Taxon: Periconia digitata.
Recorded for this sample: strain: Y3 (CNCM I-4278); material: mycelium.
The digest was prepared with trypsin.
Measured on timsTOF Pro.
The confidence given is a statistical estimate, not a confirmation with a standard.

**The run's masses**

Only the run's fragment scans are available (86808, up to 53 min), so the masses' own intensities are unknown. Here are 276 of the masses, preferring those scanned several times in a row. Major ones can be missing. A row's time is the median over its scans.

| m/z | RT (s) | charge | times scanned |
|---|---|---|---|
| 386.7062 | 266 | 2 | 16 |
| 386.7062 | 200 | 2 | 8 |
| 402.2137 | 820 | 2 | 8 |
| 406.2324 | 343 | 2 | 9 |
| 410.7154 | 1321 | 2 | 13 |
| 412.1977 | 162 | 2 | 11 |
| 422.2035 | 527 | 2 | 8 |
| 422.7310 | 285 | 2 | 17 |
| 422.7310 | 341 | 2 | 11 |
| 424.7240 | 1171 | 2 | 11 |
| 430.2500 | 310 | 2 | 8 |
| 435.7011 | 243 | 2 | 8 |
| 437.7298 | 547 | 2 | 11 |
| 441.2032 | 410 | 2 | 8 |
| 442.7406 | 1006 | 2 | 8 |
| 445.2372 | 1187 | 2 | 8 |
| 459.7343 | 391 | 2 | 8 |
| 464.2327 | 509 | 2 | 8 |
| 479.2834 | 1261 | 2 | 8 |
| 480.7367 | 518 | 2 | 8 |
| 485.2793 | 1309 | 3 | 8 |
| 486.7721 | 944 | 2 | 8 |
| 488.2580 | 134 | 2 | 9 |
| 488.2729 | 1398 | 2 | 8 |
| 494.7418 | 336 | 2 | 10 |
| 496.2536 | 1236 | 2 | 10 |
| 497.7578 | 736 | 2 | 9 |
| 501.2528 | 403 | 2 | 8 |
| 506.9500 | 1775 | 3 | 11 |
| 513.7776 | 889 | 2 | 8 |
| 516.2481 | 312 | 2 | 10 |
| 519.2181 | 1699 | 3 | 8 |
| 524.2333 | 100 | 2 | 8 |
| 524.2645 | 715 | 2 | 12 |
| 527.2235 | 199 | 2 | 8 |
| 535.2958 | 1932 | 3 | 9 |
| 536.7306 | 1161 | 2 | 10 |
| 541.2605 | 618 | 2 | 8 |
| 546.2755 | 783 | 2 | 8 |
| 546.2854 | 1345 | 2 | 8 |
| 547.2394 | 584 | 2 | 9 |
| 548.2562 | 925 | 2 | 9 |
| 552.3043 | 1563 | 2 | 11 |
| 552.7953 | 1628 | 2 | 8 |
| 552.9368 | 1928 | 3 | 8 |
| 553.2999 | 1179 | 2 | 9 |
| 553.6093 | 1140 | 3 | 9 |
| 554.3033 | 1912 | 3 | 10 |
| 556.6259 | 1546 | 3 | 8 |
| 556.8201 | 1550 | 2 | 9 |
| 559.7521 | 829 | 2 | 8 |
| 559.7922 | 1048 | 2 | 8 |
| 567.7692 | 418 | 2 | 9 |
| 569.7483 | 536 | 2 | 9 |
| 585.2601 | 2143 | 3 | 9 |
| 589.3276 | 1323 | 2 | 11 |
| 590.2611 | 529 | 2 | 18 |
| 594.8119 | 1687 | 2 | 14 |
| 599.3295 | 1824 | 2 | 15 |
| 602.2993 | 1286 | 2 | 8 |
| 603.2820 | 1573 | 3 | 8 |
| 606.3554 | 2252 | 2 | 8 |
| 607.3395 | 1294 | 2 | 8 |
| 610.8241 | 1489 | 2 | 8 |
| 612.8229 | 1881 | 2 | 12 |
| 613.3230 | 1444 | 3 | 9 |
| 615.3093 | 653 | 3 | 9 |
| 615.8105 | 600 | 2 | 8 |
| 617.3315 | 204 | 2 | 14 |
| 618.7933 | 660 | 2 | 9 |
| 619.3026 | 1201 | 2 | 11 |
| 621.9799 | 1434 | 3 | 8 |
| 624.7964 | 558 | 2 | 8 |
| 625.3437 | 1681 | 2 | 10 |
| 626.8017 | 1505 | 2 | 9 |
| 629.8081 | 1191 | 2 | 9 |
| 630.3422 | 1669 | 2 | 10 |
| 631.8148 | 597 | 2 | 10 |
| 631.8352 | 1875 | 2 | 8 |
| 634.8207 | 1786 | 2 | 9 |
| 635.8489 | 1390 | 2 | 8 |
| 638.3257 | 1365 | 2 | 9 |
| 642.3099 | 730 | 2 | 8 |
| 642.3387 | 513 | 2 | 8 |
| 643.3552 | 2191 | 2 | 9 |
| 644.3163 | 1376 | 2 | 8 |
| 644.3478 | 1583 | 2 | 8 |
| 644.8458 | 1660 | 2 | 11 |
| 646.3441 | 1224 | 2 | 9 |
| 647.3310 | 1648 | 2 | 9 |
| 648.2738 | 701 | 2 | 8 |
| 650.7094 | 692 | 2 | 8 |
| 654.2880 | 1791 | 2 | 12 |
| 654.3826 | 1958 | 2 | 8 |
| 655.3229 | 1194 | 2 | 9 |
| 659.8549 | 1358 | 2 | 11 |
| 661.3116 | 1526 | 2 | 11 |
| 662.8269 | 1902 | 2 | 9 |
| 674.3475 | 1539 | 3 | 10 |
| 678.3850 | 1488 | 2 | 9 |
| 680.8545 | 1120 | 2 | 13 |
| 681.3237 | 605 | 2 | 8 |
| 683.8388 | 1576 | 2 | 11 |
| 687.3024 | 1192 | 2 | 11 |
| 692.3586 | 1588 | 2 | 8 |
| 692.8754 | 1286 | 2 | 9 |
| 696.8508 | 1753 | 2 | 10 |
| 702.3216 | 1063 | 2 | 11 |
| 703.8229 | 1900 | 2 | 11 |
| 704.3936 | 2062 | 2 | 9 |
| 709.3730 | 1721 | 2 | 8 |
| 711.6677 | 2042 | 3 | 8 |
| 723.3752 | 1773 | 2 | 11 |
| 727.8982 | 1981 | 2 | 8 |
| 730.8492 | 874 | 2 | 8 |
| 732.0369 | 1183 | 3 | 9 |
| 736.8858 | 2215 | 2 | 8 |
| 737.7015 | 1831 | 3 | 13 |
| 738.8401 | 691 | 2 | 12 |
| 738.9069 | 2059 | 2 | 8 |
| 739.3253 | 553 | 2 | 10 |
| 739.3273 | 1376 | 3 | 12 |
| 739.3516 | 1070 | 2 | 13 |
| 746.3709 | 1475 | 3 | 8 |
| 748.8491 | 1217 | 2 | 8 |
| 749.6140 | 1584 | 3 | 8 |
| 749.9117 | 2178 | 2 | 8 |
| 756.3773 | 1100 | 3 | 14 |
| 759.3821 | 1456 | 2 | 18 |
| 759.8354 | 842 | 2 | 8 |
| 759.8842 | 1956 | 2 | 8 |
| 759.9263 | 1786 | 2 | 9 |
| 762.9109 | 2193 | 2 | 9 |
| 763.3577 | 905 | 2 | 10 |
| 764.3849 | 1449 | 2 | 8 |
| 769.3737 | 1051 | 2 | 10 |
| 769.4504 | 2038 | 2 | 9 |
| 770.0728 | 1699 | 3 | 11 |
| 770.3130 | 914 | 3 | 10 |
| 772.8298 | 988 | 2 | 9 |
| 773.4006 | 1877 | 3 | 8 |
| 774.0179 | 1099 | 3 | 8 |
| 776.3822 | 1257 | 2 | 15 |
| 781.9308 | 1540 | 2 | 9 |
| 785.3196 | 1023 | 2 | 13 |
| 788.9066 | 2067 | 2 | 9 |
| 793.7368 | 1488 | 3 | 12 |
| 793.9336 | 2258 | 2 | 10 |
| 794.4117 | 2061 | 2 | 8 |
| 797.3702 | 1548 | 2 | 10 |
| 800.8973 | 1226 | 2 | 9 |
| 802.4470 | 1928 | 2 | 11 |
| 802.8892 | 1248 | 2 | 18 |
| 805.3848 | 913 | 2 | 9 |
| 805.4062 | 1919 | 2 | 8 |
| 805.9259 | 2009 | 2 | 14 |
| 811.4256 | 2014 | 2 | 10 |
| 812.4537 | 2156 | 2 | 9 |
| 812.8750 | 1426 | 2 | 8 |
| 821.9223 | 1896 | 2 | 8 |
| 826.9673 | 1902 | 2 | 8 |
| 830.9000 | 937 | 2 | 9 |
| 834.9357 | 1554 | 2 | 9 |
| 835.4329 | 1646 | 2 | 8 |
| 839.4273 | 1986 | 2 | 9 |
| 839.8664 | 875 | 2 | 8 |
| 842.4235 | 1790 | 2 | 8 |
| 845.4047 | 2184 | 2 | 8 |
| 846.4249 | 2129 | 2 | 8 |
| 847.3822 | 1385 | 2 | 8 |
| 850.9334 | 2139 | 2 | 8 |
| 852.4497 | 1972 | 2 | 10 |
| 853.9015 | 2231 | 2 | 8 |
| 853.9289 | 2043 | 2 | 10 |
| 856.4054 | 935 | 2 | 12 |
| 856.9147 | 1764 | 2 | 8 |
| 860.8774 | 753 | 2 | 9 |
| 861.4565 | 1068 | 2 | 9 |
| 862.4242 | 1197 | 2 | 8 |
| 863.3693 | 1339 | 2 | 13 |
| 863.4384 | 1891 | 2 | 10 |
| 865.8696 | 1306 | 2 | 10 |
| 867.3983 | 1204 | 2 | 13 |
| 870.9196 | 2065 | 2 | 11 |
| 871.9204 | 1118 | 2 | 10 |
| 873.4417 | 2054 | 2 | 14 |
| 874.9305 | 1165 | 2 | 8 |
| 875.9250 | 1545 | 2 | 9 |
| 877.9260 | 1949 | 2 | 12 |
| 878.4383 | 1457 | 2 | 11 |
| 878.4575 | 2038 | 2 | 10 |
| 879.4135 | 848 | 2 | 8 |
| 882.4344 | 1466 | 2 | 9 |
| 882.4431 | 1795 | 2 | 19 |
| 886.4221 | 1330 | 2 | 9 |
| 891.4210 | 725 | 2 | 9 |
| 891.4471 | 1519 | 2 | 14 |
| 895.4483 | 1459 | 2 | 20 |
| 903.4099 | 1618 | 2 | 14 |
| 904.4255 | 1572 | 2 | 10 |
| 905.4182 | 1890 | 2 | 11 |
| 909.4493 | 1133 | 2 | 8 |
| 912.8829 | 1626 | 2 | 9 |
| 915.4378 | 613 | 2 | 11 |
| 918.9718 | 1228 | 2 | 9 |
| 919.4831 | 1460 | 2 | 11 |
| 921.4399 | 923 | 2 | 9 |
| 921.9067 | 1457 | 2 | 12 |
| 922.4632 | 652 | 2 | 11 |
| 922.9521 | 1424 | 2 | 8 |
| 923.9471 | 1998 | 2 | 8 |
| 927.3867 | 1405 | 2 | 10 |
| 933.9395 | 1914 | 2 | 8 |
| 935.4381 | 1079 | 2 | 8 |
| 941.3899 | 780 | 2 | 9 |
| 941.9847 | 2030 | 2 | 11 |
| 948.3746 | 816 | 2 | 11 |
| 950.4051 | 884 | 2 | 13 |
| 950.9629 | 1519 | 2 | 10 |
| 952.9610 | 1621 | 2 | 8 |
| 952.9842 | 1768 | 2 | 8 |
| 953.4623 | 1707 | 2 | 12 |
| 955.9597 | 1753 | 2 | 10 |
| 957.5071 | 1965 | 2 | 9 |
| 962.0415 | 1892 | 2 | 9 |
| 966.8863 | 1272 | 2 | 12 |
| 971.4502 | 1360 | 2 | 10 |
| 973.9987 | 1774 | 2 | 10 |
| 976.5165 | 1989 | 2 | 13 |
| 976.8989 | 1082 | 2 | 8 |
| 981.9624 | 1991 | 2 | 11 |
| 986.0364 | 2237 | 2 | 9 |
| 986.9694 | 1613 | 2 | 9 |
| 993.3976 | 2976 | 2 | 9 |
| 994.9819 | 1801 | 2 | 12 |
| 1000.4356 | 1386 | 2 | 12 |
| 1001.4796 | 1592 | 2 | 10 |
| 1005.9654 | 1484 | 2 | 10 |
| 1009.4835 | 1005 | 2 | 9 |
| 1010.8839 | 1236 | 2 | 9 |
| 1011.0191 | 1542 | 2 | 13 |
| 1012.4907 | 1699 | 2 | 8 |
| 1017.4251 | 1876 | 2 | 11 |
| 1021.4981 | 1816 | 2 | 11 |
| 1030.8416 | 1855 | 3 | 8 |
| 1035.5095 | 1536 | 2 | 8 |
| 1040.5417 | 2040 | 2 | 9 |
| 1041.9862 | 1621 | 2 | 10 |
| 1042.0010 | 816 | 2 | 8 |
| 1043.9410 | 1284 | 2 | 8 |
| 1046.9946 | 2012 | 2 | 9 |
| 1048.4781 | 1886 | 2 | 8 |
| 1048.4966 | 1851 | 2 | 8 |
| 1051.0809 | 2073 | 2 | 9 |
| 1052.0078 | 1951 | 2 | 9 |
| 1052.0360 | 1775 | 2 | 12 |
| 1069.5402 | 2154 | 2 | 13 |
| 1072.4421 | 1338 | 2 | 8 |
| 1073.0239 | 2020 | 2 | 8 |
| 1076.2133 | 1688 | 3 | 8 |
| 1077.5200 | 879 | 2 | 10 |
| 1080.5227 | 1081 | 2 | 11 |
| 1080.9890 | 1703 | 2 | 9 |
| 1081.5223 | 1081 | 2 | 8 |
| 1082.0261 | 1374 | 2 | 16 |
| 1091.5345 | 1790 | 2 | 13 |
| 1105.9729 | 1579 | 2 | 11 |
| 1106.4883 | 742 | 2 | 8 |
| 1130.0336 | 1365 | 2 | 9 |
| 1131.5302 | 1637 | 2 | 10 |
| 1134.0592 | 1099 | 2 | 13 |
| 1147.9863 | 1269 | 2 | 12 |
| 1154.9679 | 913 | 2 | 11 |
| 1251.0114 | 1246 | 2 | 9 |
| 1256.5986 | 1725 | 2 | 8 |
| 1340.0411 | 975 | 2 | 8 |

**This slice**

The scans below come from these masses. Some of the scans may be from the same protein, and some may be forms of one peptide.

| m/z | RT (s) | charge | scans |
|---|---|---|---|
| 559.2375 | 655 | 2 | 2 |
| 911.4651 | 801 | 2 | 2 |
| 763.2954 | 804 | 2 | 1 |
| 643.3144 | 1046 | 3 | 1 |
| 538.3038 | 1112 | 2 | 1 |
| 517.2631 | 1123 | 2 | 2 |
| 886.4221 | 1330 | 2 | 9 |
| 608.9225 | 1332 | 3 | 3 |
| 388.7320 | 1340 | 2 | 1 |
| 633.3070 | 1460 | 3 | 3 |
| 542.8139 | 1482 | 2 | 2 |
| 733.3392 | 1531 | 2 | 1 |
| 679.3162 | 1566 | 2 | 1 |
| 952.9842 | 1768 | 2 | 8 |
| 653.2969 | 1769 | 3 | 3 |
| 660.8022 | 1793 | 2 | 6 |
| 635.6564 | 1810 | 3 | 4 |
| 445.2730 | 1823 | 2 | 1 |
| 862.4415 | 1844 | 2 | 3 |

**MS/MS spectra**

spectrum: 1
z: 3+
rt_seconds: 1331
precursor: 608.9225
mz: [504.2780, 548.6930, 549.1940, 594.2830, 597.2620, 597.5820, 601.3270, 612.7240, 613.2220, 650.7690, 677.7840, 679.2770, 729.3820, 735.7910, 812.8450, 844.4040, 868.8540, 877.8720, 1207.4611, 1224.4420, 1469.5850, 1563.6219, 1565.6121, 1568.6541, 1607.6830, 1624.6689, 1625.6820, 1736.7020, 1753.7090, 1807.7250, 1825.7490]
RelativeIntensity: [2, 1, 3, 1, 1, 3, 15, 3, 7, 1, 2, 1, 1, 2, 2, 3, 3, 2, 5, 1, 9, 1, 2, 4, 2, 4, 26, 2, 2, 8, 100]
Candidate: AEGVDLSQQDQPLESR and an iron(III) ion in place of three protons (+52.911 Da), position not fixed by the fragments, probability 0.90
Protein: Meiotic expression up-regulated protein 14 (PDIGIT_LOCUS8807, A0A9W4XWB3)
Ion assignments: 504.28 -> y4, 601.33 -> y5, 729.38 -> y6, 844.40 -> y7, 594.28 -> y10^2, 1624.67 -> y14, 812.85 -> y14^2, 1753.71 -> y15, 1224.44 -> b11, 1563.62 -> b14, 1607.68 -> y14-NH3, 1736.70 -> y15-NH3, 868.85 -> y15-NH3^2

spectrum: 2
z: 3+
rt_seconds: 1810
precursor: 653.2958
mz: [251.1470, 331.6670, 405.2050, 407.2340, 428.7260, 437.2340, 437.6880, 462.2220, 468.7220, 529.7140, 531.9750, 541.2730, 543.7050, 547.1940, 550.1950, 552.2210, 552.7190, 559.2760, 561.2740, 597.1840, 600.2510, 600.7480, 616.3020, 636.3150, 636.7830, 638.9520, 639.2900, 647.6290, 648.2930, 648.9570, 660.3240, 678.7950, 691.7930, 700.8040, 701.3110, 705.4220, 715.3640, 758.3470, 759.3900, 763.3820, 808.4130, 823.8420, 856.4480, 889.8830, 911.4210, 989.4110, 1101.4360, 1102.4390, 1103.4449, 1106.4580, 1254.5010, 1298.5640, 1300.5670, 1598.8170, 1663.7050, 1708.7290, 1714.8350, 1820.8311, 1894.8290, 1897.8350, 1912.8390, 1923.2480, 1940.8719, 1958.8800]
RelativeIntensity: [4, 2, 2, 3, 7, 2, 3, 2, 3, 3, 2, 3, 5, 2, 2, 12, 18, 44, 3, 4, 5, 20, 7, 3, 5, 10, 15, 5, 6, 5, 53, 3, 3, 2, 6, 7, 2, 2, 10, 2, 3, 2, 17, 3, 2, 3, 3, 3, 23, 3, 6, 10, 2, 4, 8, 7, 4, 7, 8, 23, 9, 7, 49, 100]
Candidate: HLLELVDDNPVTPGETR plus an iron(III) ion in place of three protons (+52.911 Da), site not determined, probability 0.90
Protein: Meiotic expression up-regulated protein 14 (PDIGIT_LOCUS8807, A0A9W4XWB3)
Ion assignments: 405.21 -> y3, 462.22 -> y4, 559.28 -> y5, 660.32 -> y6, 759.39 -> y7, 856.45 -> y8, 428.73 -> y8^2, 1820.83 -> y16, 251.15 -> b2, 758.35 -> b6, 1102.44 -> b9, 600.25 -> b10^2, 1298.56 -> b11, 541.27 -> y5-H2O, 691.79 -> b12-NH3^2, 647.63 -> precursor-NH3^3

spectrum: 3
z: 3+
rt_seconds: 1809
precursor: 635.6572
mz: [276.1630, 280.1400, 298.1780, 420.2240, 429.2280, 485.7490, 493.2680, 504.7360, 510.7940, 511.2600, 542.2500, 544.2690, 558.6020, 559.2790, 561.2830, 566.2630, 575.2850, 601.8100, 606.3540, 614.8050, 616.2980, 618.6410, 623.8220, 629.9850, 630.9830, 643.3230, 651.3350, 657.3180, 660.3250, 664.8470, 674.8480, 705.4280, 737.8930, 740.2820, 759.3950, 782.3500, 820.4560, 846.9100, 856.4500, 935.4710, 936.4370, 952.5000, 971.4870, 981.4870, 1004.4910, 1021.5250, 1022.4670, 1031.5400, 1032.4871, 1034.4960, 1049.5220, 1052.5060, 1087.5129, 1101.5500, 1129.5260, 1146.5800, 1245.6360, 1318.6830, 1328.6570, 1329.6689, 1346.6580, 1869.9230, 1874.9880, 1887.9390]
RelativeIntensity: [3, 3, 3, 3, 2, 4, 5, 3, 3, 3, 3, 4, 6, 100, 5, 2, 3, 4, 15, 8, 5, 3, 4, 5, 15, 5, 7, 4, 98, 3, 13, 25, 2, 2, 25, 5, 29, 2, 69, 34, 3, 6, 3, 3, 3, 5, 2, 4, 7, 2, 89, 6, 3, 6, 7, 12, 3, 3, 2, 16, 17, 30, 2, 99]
Relative to scan 2, the neutral mass is about 52.92 Da lighter. The peaks in common include that scan's y5, y6, y7 and y8. Moved by the same mass: scan 2's b6 to 705.43, b9 to 1049.52, b11 to 1245.64.
Candidate: HLLELVDDNPVTPGETR, probability 0.99
Protein: Meiotic expression up-regulated protein 14 (PDIGIT_LOCUS8807, A0A9W4XWB3)
Ion assignments: 276.16 -> y2, 559.28 -> y5, 280.14 -> y5^2, 660.33 -> y6, 759.40 -> y7, 856.45 -> y8, 485.75 -> y9^2, 493.27 -> b4, 606.35 -> b5, 705.43 -> b6, 820.46 -> b7, 935.47 -> b8, 1049.52 -> b9, 1146.58 -> b10, 1245.64 -> b11, 1346.66 -> b12, 542.25 -> y5-NH3, 420.22 -> y8-NH3^2, 952.50 -> y9-H2O, 1032.49 -> b9-NH3, 1129.53 -> b10-NH3, 614.81 -> b11-NH3^2, 1328.66 -> b12-H2O, 1329.67 -> b12-NH3, 664.85 -> b12-H2O^2, 1021.53 -> a9, 1318.68 -> a12, 629.99 -> precursor-NH3^3

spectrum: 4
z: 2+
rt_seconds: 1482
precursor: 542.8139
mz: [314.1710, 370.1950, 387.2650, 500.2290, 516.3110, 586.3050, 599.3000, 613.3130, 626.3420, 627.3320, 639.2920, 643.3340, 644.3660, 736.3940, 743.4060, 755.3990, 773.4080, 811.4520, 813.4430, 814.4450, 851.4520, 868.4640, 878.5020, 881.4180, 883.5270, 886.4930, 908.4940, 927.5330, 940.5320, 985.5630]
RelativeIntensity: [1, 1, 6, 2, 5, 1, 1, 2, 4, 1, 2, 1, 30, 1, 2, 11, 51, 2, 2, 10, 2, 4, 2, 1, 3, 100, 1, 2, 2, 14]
Candidate: VVLEQELVR, probability 0.99
Protein: Meiotic expression up-regulated protein 14 (PDIGIT_LOCUS8807, A0A9W4XWB3)
Ion assignments: 387.27 -> y3, 516.31 -> y4, 644.37 -> y5, 773.41 -> y6, 886.49 -> y7, 985.56 -> y8, 811.45 -> b7, 627.33 -> y5-NH3, 314.17 -> y5-NH3^2, 755.40 -> y6-H2O, 500.23 -> int. LEQE

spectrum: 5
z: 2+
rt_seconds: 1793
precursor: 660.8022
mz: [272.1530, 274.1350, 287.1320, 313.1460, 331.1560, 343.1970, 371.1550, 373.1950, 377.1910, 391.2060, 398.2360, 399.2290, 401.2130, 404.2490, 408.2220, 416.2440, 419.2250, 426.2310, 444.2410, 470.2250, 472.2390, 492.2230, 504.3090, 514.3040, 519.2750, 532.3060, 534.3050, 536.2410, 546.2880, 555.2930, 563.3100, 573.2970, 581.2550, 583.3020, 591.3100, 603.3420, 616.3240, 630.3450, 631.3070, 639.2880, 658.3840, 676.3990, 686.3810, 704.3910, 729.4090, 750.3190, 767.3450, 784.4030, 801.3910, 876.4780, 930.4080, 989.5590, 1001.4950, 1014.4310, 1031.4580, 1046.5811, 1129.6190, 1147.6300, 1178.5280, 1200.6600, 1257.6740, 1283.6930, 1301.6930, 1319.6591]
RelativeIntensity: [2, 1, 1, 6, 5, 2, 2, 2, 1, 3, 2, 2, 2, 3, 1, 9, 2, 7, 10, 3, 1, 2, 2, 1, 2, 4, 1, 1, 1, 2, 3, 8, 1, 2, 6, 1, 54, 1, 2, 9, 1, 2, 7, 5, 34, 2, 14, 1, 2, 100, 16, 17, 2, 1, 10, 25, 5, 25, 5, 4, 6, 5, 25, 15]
Candidate: AAFTYQFDAMR, probability 0.90
Protein: Meiotic expression up-regulated protein 14 (PDIGIT_LOCUS8807, A0A9W4XWB3)
Ion assignments: 377.19 -> y3, 492.22 -> y4, 639.29 -> y5, 767.35 -> y6, 930.41 -> y7, 1031.46 -> y8, 1178.53 -> y9, 750.32 -> y6-NH3, 1014.43 -> y8-NH3, 581.26 -> y9-NH3^2, 536.24 -> b5-H2O
Probably mixed in: TATGIFLPDSAVK (2+), giving 404.25 -> y4, 444.24 -> b5, 519.28 -> y5, 591.31 -> b6, 616.32 -> y6, 704.39 -> b7, 729.41 -> y7, 876.48 -> y8, 989.56 -> y9, 1046.58 -> y10, 1147.63 -> y11

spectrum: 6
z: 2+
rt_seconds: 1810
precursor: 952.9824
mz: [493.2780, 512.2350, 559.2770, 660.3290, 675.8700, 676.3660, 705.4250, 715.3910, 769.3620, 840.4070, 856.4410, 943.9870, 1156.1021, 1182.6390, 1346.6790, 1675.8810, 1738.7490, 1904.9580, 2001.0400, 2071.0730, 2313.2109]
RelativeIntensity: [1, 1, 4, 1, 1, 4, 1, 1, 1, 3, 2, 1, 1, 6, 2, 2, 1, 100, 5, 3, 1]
Same neutral mass as scan 3, at another charge and at about the same time. Recurring here: that scan's b4, b6, b12, y5, y6 and y8.
Candidate: HLLELVDDNPVTPGETR, probability 0.90
Protein: Meiotic expression up-regulated protein 14 (PDIGIT_LOCUS8807, A0A9W4XWB3)
Ion assignments: 559.28 -> y5, 660.33 -> y6, 856.44 -> y8, 493.28 -> b4, 705.43 -> b6, 1346.68 -> b12, 943.99 -> precursor-H2O^2, 1904.96 -> precursor

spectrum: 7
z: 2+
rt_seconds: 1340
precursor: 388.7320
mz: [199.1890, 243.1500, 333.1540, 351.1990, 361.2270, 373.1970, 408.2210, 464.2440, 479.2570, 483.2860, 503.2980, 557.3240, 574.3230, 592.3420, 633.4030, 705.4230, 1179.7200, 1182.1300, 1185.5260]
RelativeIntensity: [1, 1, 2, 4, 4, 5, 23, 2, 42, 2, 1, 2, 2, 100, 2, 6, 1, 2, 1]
Candidate: AIIAGFGK, probability 0.99
Protein: Meiotic expression up-regulated protein 14 (PDIGIT_LOCUS8807, A0A9W4XWB3)
Ion assignments: 351.20 -> y3, 408.22 -> y4, 479.26 -> y5, 592.34 -> y6, 705.42 -> y7, 333.15 -> int. AGFG

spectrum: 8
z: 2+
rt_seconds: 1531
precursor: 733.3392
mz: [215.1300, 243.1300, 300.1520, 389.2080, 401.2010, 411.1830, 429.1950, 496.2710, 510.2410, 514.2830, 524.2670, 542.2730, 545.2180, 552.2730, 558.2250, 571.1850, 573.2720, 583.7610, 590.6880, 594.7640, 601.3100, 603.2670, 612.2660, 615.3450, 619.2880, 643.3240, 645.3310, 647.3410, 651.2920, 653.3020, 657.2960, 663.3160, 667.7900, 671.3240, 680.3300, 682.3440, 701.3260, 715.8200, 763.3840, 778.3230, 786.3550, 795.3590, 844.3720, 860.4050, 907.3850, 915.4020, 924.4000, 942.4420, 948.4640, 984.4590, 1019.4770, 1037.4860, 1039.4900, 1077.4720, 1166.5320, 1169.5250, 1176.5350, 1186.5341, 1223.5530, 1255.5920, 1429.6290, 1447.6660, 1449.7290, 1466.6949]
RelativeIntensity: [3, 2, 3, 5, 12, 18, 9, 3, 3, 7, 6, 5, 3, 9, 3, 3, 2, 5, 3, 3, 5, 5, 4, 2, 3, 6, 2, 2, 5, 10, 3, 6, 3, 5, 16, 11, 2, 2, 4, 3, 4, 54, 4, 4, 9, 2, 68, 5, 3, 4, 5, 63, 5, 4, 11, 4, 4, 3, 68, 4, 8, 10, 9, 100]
Candidate: EIGELEDQYVDR, probability 0.99
Protein: Meiotic expression up-regulated protein 14 (PDIGIT_LOCUS8807, A0A9W4XWB3)
Ion assignments: 389.21 -> y3, 552.27 -> y4, 680.33 -> y5, 795.36 -> y6, 924.40 -> y7, 1037.49 -> y8, 1166.53 -> y9, 583.76 -> y9^2, 1223.55 -> y10, 612.27 -> y10^2, 243.13 -> b2, 300.15 -> b3, 429.20 -> b4, 542.27 -> b5, 671.32 -> b6, 786.36 -> b7, 1077.47 -> b9, 1176.54 -> b10, 663.32 -> y5-NH3, 778.32 -> y6-NH3, 907.39 -> y7-NH3, 1019.48 -> y8-H2O, 510.24 -> y8-H2O^2, 603.27 -> y10-H2O^2, 411.18 -> b4-H2O, 524.27 -> b5-H2O, 653.30 -> b6-H2O, 401.20 -> a4, 514.28 -> a5, 643.32 -> a6

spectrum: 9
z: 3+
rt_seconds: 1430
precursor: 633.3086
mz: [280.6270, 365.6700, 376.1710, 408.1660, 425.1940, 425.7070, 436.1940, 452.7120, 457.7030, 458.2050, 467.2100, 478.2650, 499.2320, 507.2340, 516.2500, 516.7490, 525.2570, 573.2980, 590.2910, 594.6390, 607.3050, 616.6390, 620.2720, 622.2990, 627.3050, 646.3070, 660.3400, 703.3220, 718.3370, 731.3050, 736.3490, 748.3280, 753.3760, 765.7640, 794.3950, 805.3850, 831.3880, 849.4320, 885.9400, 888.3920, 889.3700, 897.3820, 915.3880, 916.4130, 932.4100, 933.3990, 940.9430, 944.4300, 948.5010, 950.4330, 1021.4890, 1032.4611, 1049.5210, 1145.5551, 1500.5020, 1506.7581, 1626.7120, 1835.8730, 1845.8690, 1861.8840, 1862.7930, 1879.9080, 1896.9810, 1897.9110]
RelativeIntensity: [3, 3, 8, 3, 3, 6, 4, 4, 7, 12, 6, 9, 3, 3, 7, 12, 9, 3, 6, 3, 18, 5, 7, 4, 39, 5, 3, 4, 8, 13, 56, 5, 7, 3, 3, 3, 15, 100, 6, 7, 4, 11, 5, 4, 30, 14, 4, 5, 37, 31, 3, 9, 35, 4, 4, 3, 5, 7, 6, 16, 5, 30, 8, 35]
Candidate: QGAHPEQTTVLEESMLK, probability 0.99
Protein: GOLD domain-containing protein (PDIGIT_LOCUS2596, A0A9W4XR16)
Ion assignments: 478.27 -> y4, 607.31 -> y5, 736.35 -> y6, 849.43 -> y7, 948.50 -> y8, 620.27 -> b6, 748.33 -> b7, 425.19 -> b8^2, 950.43 -> b9, 525.26 -> b10^2, 646.31 -> b12^2, 590.29 -> y5-NH3, 718.34 -> y6-H2O, 376.17 -> b4-H2O, 731.31 -> b7-NH3, 365.67 -> b7-H2O^2, 932.41 -> b9-H2O, 933.40 -> b9-NH3, 467.21 -> b9-NH3^2, 1032.46 -> b10-NH3, 516.25 -> b10-H2O^2, 516.75 -> b10-NH3^2, 1145.56 -> b11-NH3, 627.31 -> precursor-H2O^3, 1897.91 -> precursor

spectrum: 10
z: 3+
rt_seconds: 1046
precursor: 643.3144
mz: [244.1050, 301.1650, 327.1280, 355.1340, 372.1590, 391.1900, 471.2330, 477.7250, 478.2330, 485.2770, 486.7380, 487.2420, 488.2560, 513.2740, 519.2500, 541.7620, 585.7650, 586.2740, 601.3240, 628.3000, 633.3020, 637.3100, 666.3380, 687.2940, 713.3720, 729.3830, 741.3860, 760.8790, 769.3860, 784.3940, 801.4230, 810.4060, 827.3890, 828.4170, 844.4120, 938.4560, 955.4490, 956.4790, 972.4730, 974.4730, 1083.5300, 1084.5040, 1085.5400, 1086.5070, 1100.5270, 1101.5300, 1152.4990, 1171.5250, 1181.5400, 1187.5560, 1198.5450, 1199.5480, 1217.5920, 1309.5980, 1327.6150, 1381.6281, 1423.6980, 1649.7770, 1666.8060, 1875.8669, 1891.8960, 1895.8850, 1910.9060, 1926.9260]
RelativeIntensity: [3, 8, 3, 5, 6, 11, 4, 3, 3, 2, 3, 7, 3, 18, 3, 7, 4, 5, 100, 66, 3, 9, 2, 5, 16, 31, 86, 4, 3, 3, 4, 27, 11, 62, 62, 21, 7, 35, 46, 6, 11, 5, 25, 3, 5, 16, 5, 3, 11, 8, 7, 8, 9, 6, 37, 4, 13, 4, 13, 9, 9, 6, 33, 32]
Against scan 1, this peptide measures about 103.18 Da heavier. The peaks in common include scan 1's y5, y6 and y7. Shifted by that mass: that scan's b11 to 1327.62 (b12 here), b14 to 1666.81 (b15 here).
Candidate: RAEGVDLSQQDQPLESR, probability 0.99
Protein: Meiotic expression up-regulated protein 14 (PDIGIT_LOCUS8807, A0A9W4XWB3)
Ion assignments: 391.19 -> y3, 601.32 -> y5, 301.17 -> y5^2, 729.38 -> y6, 844.41 -> y7, 972.47 -> y8, 486.74 -> y8^2, 1100.53 -> y9, 1187.56 -> y10, 513.27 -> b5, 628.30 -> b6, 741.39 -> b7, 828.42 -> b8, 956.48 -> b9, 1199.55 -> b11, 1327.62 -> b12, 769.39 -> b14^2, 1666.81 -> b15, 487.24 -> y4-NH3, 827.39 -> y7-NH3, 955.45 -> y8-NH3, 541.76 -> y9-H2O^2, 585.77 -> y10-NH3^2, 810.41 -> b8-H2O, 938.46 -> b9-H2O, 1181.54 -> b11-H2O, 1309.60 -> b12-H2O, 1649.78 -> b15-NH3, 485.28 -> a5, 637.31 -> precursor-H2O^3

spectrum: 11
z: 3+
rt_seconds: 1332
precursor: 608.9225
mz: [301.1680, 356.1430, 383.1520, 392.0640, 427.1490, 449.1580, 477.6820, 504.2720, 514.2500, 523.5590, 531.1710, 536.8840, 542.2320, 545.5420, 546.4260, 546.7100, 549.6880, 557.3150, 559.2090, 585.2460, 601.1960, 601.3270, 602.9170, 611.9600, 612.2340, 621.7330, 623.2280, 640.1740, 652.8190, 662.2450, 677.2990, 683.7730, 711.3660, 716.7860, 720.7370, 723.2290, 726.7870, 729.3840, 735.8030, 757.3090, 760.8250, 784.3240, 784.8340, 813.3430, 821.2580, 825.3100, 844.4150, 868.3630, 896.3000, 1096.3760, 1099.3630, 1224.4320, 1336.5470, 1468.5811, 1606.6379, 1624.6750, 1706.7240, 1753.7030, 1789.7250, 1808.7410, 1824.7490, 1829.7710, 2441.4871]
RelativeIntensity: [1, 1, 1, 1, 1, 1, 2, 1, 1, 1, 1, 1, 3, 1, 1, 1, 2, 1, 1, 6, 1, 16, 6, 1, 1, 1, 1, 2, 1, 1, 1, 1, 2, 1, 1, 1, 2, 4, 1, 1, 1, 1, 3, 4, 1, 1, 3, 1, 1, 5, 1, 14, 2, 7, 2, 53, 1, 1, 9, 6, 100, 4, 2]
The same precursor as scan 1 and at about the same time. Recurring here: scan 1's b11, y4, y5, y6, y7, y14 and y15.
Candidate: AEGVDLSQQDQPLESR plus an iron(III) ion in place of three protons (+52.911 Da), site not determined, probability 0.90
Protein: Meiotic expression up-regulated protein 14 (PDIGIT_LOCUS8807, A0A9W4XWB3)
Ion assignments: 504.27 -> y4, 601.33 -> y5, 301.17 -> y5^2, 729.38 -> y6, 844.42 -> y7, 1468.58 -> y12, 784.32 -> y13^2, 1624.68 -> y14, 542.23 -> y14^3, 1753.70 -> y15, 585.25 -> y15^3, 1096.38 -> b10, 1224.43 -> b11, 711.37 -> y6-H2O, 1606.64 -> y14-H2O, 868.36 -> y15-H2O^2, 602.92 -> precursor-H2O^3, 1824.75 -> precursor

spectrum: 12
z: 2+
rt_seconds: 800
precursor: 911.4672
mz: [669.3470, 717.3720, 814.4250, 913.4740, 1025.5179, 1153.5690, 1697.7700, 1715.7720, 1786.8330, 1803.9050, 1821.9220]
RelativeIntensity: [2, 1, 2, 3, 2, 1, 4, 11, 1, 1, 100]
Candidate: APTASQIQNPPPPTSSTK, probability 0.60
Protein: Meiotic expression up-regulated protein 14 (PDIGIT_LOCUS8807, A0A9W4XWB3), if the peptide is right
Ion assignments: 717.37 -> y7, 814.43 -> y8, 1025.52 -> y10, 1153.57 -> y11, 669.35 -> b7, 1821.92 -> precursor

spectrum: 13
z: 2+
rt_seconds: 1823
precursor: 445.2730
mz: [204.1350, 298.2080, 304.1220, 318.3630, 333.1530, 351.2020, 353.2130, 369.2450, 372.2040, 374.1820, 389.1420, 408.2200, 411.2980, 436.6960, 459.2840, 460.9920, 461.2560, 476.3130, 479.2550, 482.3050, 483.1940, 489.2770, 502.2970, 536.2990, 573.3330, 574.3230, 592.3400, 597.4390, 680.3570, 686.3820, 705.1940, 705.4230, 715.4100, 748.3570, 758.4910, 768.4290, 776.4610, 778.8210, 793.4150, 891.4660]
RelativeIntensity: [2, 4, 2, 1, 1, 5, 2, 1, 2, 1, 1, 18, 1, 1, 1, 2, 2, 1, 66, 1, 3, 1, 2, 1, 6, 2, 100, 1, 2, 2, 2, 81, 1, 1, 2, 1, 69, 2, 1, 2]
Relative to scan 7, this peptide measures about 113.08 Da heavier. The peaks in common include that scan's y3, y4, y5, y6 and y7.
Candidate: LAIIAGFGK, probability 0.99
Protein: Meiotic expression up-regulated protein 14 (PDIGIT_LOCUS8807, A0A9W4XWB3)
Ion assignments: 204.14 -> y2, 351.20 -> y3, 408.22 -> y4, 479.26 -> y5, 592.34 -> y6, 705.42 -> y7, 353.21 -> y7^2, 776.46 -> y8, 298.21 -> b3, 411.30 -> b4, 333.15 -> int. AGFG, 369.25 -> int. AIIA

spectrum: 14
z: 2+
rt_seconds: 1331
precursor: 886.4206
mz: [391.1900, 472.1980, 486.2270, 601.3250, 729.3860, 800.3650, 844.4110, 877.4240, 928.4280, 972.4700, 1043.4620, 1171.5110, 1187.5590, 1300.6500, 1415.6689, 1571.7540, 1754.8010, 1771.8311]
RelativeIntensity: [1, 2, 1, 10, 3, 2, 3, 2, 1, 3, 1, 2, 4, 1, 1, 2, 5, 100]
Compared with scan 1, the neutral mass is about 52.92 Da lighter. Shared peaks include scan 1's y5, y6 and y7. Shifted by that mass: scan 1's b11 to 1171.51, y14 to 1571.75.
Candidate: AEGVDLSQQDQPLESR, probability 0.99
Protein: Meiotic expression up-regulated protein 14 (PDIGIT_LOCUS8807, A0A9W4XWB3)
Ion assignments: 391.19 -> y3, 601.33 -> y5, 729.39 -> y6, 844.41 -> y7, 972.47 -> y8, 1187.56 -> y10, 1300.65 -> y11, 1415.67 -> y12, 1571.75 -> y14, 472.20 -> b5, 800.37 -> b8, 928.43 -> b9, 1043.46 -> b10, 1171.51 -> b11, 877.42 -> precursor-H2O^2, 1771.83 -> precursor

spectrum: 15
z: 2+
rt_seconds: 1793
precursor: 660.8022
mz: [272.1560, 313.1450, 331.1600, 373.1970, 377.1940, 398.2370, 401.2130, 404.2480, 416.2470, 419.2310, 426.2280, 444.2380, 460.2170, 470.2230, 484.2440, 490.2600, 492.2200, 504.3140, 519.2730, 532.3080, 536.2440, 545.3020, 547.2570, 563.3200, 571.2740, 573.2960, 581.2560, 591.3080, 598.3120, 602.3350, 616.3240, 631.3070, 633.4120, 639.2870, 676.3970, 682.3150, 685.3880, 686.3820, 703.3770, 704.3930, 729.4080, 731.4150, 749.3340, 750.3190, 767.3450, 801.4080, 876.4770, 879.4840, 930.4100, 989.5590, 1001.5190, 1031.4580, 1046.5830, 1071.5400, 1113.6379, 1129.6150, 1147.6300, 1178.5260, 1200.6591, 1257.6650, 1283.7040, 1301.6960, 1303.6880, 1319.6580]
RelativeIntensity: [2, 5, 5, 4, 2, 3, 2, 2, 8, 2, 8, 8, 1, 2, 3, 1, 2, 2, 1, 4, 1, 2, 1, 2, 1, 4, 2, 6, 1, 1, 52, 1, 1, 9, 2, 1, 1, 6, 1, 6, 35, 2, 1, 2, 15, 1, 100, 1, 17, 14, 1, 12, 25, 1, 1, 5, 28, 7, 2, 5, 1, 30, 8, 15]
Same precursor as scan 5 and at about the same time. The peaks in common include that scan's y3, y4, y5, y6, y7, y8 and y9.
Candidate: AAFTYQFDAMR, probability 0.90
Protein: Meiotic expression up-regulated protein 14 (PDIGIT_LOCUS8807, A0A9W4XWB3)
Ion assignments: 377.19 -> y3, 492.22 -> y4, 639.29 -> y5, 767.35 -> y6, 930.41 -> y7, 1031.46 -> y8, 1178.53 -> y9, 682.32 -> b6, 749.33 -> y6-H2O, 750.32 -> y6-NH3, 581.26 -> y9-NH3^2, 536.24 -> b5-H2O
Probably mixed in: TATGIFLPDSAVK (2+), giving 331.16 -> b4, 404.25 -> y4, 519.27 -> y5, 591.31 -> b6, 616.32 -> y6, 704.39 -> b7, 729.41 -> y7, 876.48 -> y8, 989.56 -> y9, 1046.58 -> y10, 1147.63 -> y11

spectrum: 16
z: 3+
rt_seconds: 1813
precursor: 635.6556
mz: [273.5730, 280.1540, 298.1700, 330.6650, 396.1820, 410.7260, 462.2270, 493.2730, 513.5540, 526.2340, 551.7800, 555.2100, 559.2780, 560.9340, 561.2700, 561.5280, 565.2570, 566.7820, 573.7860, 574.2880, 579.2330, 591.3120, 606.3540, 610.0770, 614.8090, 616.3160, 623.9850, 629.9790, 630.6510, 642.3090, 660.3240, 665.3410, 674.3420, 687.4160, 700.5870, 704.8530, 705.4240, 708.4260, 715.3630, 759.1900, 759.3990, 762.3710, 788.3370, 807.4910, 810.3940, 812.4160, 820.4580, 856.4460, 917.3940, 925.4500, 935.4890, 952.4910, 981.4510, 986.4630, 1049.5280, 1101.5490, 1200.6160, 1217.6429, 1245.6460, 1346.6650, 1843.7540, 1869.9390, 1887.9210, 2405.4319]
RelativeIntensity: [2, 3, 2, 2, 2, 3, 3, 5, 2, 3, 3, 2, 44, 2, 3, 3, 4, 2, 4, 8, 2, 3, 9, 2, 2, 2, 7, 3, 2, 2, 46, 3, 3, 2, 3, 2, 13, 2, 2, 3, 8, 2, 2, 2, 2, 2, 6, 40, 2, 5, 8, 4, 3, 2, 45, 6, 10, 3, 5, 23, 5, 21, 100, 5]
The same precursor as scan 3 and at about the same time. Recurring here: that scan's b8, b9, b11, b12, y5, y6, y7 and y8.
Candidate: HLLELVDDNPVTPGETR, probability 0.99
Protein: Meiotic expression up-regulated protein 14 (PDIGIT_LOCUS8807, A0A9W4XWB3)
Ion assignments: 462.23 -> y4, 559.28 -> y5, 660.32 -> y6, 330.67 -> y6^2, 759.40 -> y7, 856.45 -> y8, 493.27 -> b4, 606.35 -> b5, 705.42 -> b6, 820.46 -> b7, 410.73 -> b7^2, 935.49 -> b8, 1049.53 -> b9, 573.79 -> b10^2, 1245.65 -> b11, 1346.67 -> b12, 642.31 -> y6-H2O, 952.49 -> y9-H2O, 762.37 -> y14-H2O^2, 687.42 -> b6-H2O, 614.81 -> b11-NH3^2, 665.34 -> b12-NH3^2, 1217.64 -> a11, 629.98 -> precursor-NH3^3

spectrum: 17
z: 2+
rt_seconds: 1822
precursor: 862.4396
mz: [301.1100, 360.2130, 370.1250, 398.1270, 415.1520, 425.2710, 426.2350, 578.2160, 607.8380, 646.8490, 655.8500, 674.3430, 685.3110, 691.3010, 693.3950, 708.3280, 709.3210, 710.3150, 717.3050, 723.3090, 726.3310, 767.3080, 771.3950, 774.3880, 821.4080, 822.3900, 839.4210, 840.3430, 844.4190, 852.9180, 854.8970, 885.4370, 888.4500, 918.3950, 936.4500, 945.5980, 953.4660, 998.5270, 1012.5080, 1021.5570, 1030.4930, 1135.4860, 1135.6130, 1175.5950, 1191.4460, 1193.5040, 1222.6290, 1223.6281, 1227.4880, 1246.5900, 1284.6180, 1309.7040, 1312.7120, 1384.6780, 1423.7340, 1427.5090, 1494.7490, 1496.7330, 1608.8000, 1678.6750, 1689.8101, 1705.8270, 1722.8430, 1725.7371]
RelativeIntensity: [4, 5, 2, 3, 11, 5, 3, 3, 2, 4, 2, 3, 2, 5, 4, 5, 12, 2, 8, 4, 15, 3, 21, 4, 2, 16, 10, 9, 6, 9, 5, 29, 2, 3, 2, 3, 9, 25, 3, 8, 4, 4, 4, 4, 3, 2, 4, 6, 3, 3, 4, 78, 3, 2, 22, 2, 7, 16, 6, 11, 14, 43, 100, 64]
Candidate: DNANPTILNPSDLPSR, probability 0.90
Protein: MIP18 family-like domain-containing protein (PDIGIT_LOCUS5224, A0A9W4UB98)
Ion assignments: 674.34 -> y6, 771.40 -> y7, 885.44 -> y8, 998.53 -> y9, 1309.70 -> y12, 1423.73 -> y13, 1608.80 -> y15, 301.11 -> b3, 415.15 -> b4, 726.33 -> b7, 839.42 -> b8, 953.47 -> b9, 646.85 -> y12-NH3^2, 398.13 -> b4-NH3, 708.33 -> b7-H2O, 709.32 -> b7-NH3, 821.41 -> b8-H2O, 822.39 -> b8-NH3, 936.45 -> b9-NH3, 425.27 -> int. PTIL, 426.24 -> int. NPTI

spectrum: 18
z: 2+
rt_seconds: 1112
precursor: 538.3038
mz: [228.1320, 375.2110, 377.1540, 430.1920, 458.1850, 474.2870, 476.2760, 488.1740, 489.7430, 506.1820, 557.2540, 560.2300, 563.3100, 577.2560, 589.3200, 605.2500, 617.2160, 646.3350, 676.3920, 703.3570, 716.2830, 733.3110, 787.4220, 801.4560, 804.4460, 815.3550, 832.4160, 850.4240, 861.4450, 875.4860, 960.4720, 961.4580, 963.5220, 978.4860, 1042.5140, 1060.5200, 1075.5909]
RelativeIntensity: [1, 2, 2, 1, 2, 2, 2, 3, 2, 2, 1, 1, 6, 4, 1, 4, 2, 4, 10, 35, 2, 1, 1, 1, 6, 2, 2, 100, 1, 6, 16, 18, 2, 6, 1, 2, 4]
Candidate: LSAQLSTISR, probability 0.90
Protein: GOLD domain-containing protein (PDIGIT_LOCUS2596, A0A9W4XR16)
Ion assignments: 476.28 -> y4, 563.31 -> y5, 676.39 -> y6, 804.45 -> y7, 875.49 -> y8, 787.42 -> y7-NH3
Probably mixed in: VQFGGDEVVK (2+), giving 228.13 -> b2, 474.29 -> y4, 646.34 -> y6, 703.36 -> y7, 733.31 -> b7, 850.42 -> y8, 978.49 -> y9

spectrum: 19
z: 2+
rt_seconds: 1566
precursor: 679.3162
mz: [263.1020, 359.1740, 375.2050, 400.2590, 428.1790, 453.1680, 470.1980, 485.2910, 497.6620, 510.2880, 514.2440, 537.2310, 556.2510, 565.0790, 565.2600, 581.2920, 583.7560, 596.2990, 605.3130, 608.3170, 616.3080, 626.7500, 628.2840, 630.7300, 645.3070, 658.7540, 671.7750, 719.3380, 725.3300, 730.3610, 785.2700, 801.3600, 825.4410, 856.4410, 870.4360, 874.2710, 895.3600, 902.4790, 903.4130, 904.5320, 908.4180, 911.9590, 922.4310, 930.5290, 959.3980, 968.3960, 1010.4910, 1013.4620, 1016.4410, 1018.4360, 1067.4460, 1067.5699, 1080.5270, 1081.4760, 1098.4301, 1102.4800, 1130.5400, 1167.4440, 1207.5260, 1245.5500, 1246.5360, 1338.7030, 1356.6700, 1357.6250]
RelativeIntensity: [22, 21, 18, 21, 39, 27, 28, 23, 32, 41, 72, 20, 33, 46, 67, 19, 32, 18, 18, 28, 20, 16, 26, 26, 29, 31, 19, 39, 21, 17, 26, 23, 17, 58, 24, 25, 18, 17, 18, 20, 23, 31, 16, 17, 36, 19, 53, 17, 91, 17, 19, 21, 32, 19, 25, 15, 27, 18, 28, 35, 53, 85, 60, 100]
Candidate: IDLGDNNPEGWK, probability 0.65
Protein: Peptidase C14 caspase domain-containing protein (PDIGIT_LOCUS10808, A0A9W4ULU2), if the peptide is right
Ion assignments: 616.31 -> y5, 730.36 -> y6, 959.40 -> y8, 1016.44 -> y9, 565.26 -> y10^2, 514.24 -> b5, 628.28 -> b6, 556.25 -> y10-H2O^2, 1357.63 -> precursor

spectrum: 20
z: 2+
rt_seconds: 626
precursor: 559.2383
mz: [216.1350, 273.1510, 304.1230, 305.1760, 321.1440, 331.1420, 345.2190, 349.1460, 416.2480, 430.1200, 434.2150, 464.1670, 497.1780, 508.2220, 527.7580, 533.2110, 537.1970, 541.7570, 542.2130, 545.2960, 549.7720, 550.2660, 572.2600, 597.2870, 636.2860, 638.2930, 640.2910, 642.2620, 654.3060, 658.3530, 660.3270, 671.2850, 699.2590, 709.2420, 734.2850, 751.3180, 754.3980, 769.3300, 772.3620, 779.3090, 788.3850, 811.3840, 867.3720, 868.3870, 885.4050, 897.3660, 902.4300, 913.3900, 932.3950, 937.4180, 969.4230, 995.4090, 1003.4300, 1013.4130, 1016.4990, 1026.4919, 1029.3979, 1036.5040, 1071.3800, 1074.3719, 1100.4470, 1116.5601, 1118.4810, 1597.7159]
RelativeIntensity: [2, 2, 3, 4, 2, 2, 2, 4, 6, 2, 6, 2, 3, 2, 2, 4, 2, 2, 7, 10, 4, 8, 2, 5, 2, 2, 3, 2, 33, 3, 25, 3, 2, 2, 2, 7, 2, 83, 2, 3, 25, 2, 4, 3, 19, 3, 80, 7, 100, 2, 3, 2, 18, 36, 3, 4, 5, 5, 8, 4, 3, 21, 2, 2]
Candidate: NAYDGYEASK, probability 0.99
Protein: Meiotic expression up-regulated protein 14 (PDIGIT_LOCUS8807, A0A9W4XWB3)
Ion assignments: 305.18 -> y3, 597.29 -> y5, 654.31 -> y6, 769.33 -> y7, 932.40 -> y8, 1003.43 -> y9, 349.15 -> b3, 216.14 -> y2-H2O, 751.32 -> y7-H2O, 331.14 -> b3-H2O

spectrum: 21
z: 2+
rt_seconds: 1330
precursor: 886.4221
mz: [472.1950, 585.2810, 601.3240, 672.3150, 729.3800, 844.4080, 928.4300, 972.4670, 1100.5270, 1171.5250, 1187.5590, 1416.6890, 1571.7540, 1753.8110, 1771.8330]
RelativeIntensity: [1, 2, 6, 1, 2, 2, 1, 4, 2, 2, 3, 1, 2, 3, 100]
Same precursor as scan 14 and at about the same time. The peaks in common include scan 14's b9, b11, y5, y6, y7, y8, y10 and y14.
Candidate: AEGVDLSQQDQPLESR, probability 0.99
Protein: Meiotic expression up-regulated protein 14 (PDIGIT_LOCUS8807, A0A9W4XWB3)
Ion assignments: 601.32 -> y5, 729.38 -> y6, 844.41 -> y7, 972.47 -> y8, 1100.53 -> y9, 1187.56 -> y10, 1571.75 -> y14, 472.20 -> b5, 585.28 -> b6, 672.32 -> b7, 928.43 -> b9, 1171.53 -> b11, 1771.83 -> precursor

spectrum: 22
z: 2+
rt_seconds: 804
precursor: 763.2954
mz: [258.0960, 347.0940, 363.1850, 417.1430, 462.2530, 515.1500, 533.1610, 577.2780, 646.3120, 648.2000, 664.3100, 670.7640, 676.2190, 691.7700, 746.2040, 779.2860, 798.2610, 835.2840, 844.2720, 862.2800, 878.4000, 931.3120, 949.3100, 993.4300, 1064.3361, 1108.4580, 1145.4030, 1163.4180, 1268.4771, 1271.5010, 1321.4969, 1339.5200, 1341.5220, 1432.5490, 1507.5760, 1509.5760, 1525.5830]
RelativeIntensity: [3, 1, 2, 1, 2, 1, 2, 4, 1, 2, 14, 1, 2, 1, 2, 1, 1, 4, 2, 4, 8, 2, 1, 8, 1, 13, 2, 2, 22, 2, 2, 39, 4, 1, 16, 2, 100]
Candidate: GEAC[Carbamidomethyl]DDDVSDVTDK, probability 0.99
Protein: Meiotic expression up-regulated protein 14 (PDIGIT_LOCUS8807, A0A9W4XWB3)
Ion assignments: 363.19 -> y3, 462.25 -> y4, 577.28 -> y5, 664.31 -> y6, 878.40 -> y8, 993.43 -> y9, 1108.46 -> y10, 1268.48 -> y11, 1339.52 -> y12, 533.16 -> b5, 862.28 -> b8, 949.31 -> b9, 1064.34 -> b10, 1163.42 -> b11, 1321.50 -> y12-H2O, 515.15 -> b5-H2O, 844.27 -> b8-H2O, 931.31 -> b9-H2O, 1145.40 -> b11-H2O, 1525.58 -> precursor

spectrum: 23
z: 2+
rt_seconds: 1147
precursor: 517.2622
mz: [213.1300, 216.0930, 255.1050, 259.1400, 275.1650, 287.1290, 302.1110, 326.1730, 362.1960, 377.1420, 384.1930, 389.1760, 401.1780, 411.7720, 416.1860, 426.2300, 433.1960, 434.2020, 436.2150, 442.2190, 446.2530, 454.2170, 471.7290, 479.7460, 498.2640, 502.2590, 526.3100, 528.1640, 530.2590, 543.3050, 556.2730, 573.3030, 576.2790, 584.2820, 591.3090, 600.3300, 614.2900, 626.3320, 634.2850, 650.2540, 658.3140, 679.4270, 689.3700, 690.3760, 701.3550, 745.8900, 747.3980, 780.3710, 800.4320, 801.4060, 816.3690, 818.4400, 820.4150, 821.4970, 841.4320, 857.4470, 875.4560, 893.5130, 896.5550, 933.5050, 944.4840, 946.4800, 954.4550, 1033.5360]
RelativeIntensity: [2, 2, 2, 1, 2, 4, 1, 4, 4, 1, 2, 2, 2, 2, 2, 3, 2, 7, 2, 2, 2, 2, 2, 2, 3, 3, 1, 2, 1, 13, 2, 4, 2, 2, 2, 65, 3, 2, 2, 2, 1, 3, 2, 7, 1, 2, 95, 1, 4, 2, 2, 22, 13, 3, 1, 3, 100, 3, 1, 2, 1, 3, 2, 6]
Candidate: SAGAFGPDLAK, probability 0.99
Protein: Meiotic expression up-regulated protein 14 (PDIGIT_LOCUS8807, A0A9W4XWB3)
Ion assignments: 446.25 -> y4, 543.31 -> y5, 600.33 -> y6, 747.40 -> y7, 818.44 -> y8, 875.46 -> y9, 946.48 -> y10, 216.09 -> b3, 287.13 -> b4, 434.20 -> b5, 816.37 -> b9, 800.43 -> y8-H2O, 801.41 -> y8-NH3, 857.45 -> y9-H2O, 416.19 -> b5-H2O, 259.14 -> a4

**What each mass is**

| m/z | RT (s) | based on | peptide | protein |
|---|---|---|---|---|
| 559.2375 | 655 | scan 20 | NAYDGYEASK | Meiotic expression up-regulated protein 14 (A0A9W4XWB3) |
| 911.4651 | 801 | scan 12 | APTASQIQNPPPPTSSTK (uncertain) | Meiotic expression up-regulated protein 14 (A0A9W4XWB3), if the peptide is right |
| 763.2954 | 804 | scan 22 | GEAC[Carbamidomethyl]DDDVSDVTDK | Meiotic expression up-regulated protein 14 (A0A9W4XWB3) |
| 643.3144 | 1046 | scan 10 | RAEGVDLSQQDQPLESR | Meiotic expression up-regulated protein 14 (A0A9W4XWB3) |
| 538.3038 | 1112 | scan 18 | LSAQLSTISR | GOLD domain-containing protein (A0A9W4XR16) |
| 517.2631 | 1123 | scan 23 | SAGAFGPDLAK | Meiotic expression up-regulated protein 14 (A0A9W4XWB3) |
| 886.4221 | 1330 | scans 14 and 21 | AEGVDLSQQDQPLESR | Meiotic expression up-regulated protein 14 (A0A9W4XWB3) |
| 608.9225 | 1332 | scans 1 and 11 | AEGVDLSQQDQPLESR, carrying an iron(III) ion in place of three protons (+52.911 Da) at an undetermined site | Meiotic expression up-regulated protein 14 (A0A9W4XWB3) |
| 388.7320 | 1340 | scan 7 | AIIAGFGK | Meiotic expression up-regulated protein 14 (A0A9W4XWB3) |
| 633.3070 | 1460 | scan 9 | QGAHPEQTTVLEESMLK | GOLD domain-containing protein (A0A9W4XR16) |
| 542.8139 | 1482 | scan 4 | VVLEQELVR | Meiotic expression up-regulated protein 14 (A0A9W4XWB3) |
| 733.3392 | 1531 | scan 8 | EIGELEDQYVDR | Meiotic expression up-regulated protein 14 (A0A9W4XWB3) |
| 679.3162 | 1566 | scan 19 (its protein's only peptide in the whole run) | IDLGDNNPEGWK (uncertain) | Peptidase C14 caspase domain-containing protein (A0A9W4ULU2), if the peptide is right (rests on one peptide) |
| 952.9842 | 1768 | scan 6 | HLLELVDDNPVTPGETR | Meiotic expression up-regulated protein 14 (A0A9W4XWB3) |
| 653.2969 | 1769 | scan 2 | HLLELVDDNPVTPGETR, carrying an iron(III) ion in place of three protons (+52.911 Da) at an undetermined site | Meiotic expression up-regulated protein 14 (A0A9W4XWB3) |
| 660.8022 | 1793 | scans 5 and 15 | AAFTYQFDAMR | Meiotic expression up-regulated protein 14 (A0A9W4XWB3) |
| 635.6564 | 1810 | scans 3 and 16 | HLLELVDDNPVTPGETR | Meiotic expression up-regulated protein 14 (A0A9W4XWB3) |
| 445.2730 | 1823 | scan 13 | LAIIAGFGK | Meiotic expression up-regulated protein 14 (A0A9W4XWB3) |
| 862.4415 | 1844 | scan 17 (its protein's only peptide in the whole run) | DNANPTILNPSDLPSR | MIP18 family-like domain-containing protein (A0A9W4UB98) (rests on one peptide) |

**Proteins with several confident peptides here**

- Scans 1, 2, 3, 4, 5, 6, 7, 8, 10, 11, 13, 14, 15, 16, 20, 21, 22 and 23: 11 peptides of Meiotic expression up-regulated protein 14 (PDIGIT_LOCUS8807, A0A9W4XWB3). These scans cover residues 47-57, 91-104, 111-122, 168-176, 198-208, 214-249 and 290-306 of its 352 residues. Scan 12 may belong here too.
- Scans 9 and 18: 2 peptides of GOLD domain-containing protein (PDIGIT_LOCUS2596, A0A9W4XR16). These scans cover residues 127-153 of its 210 residues.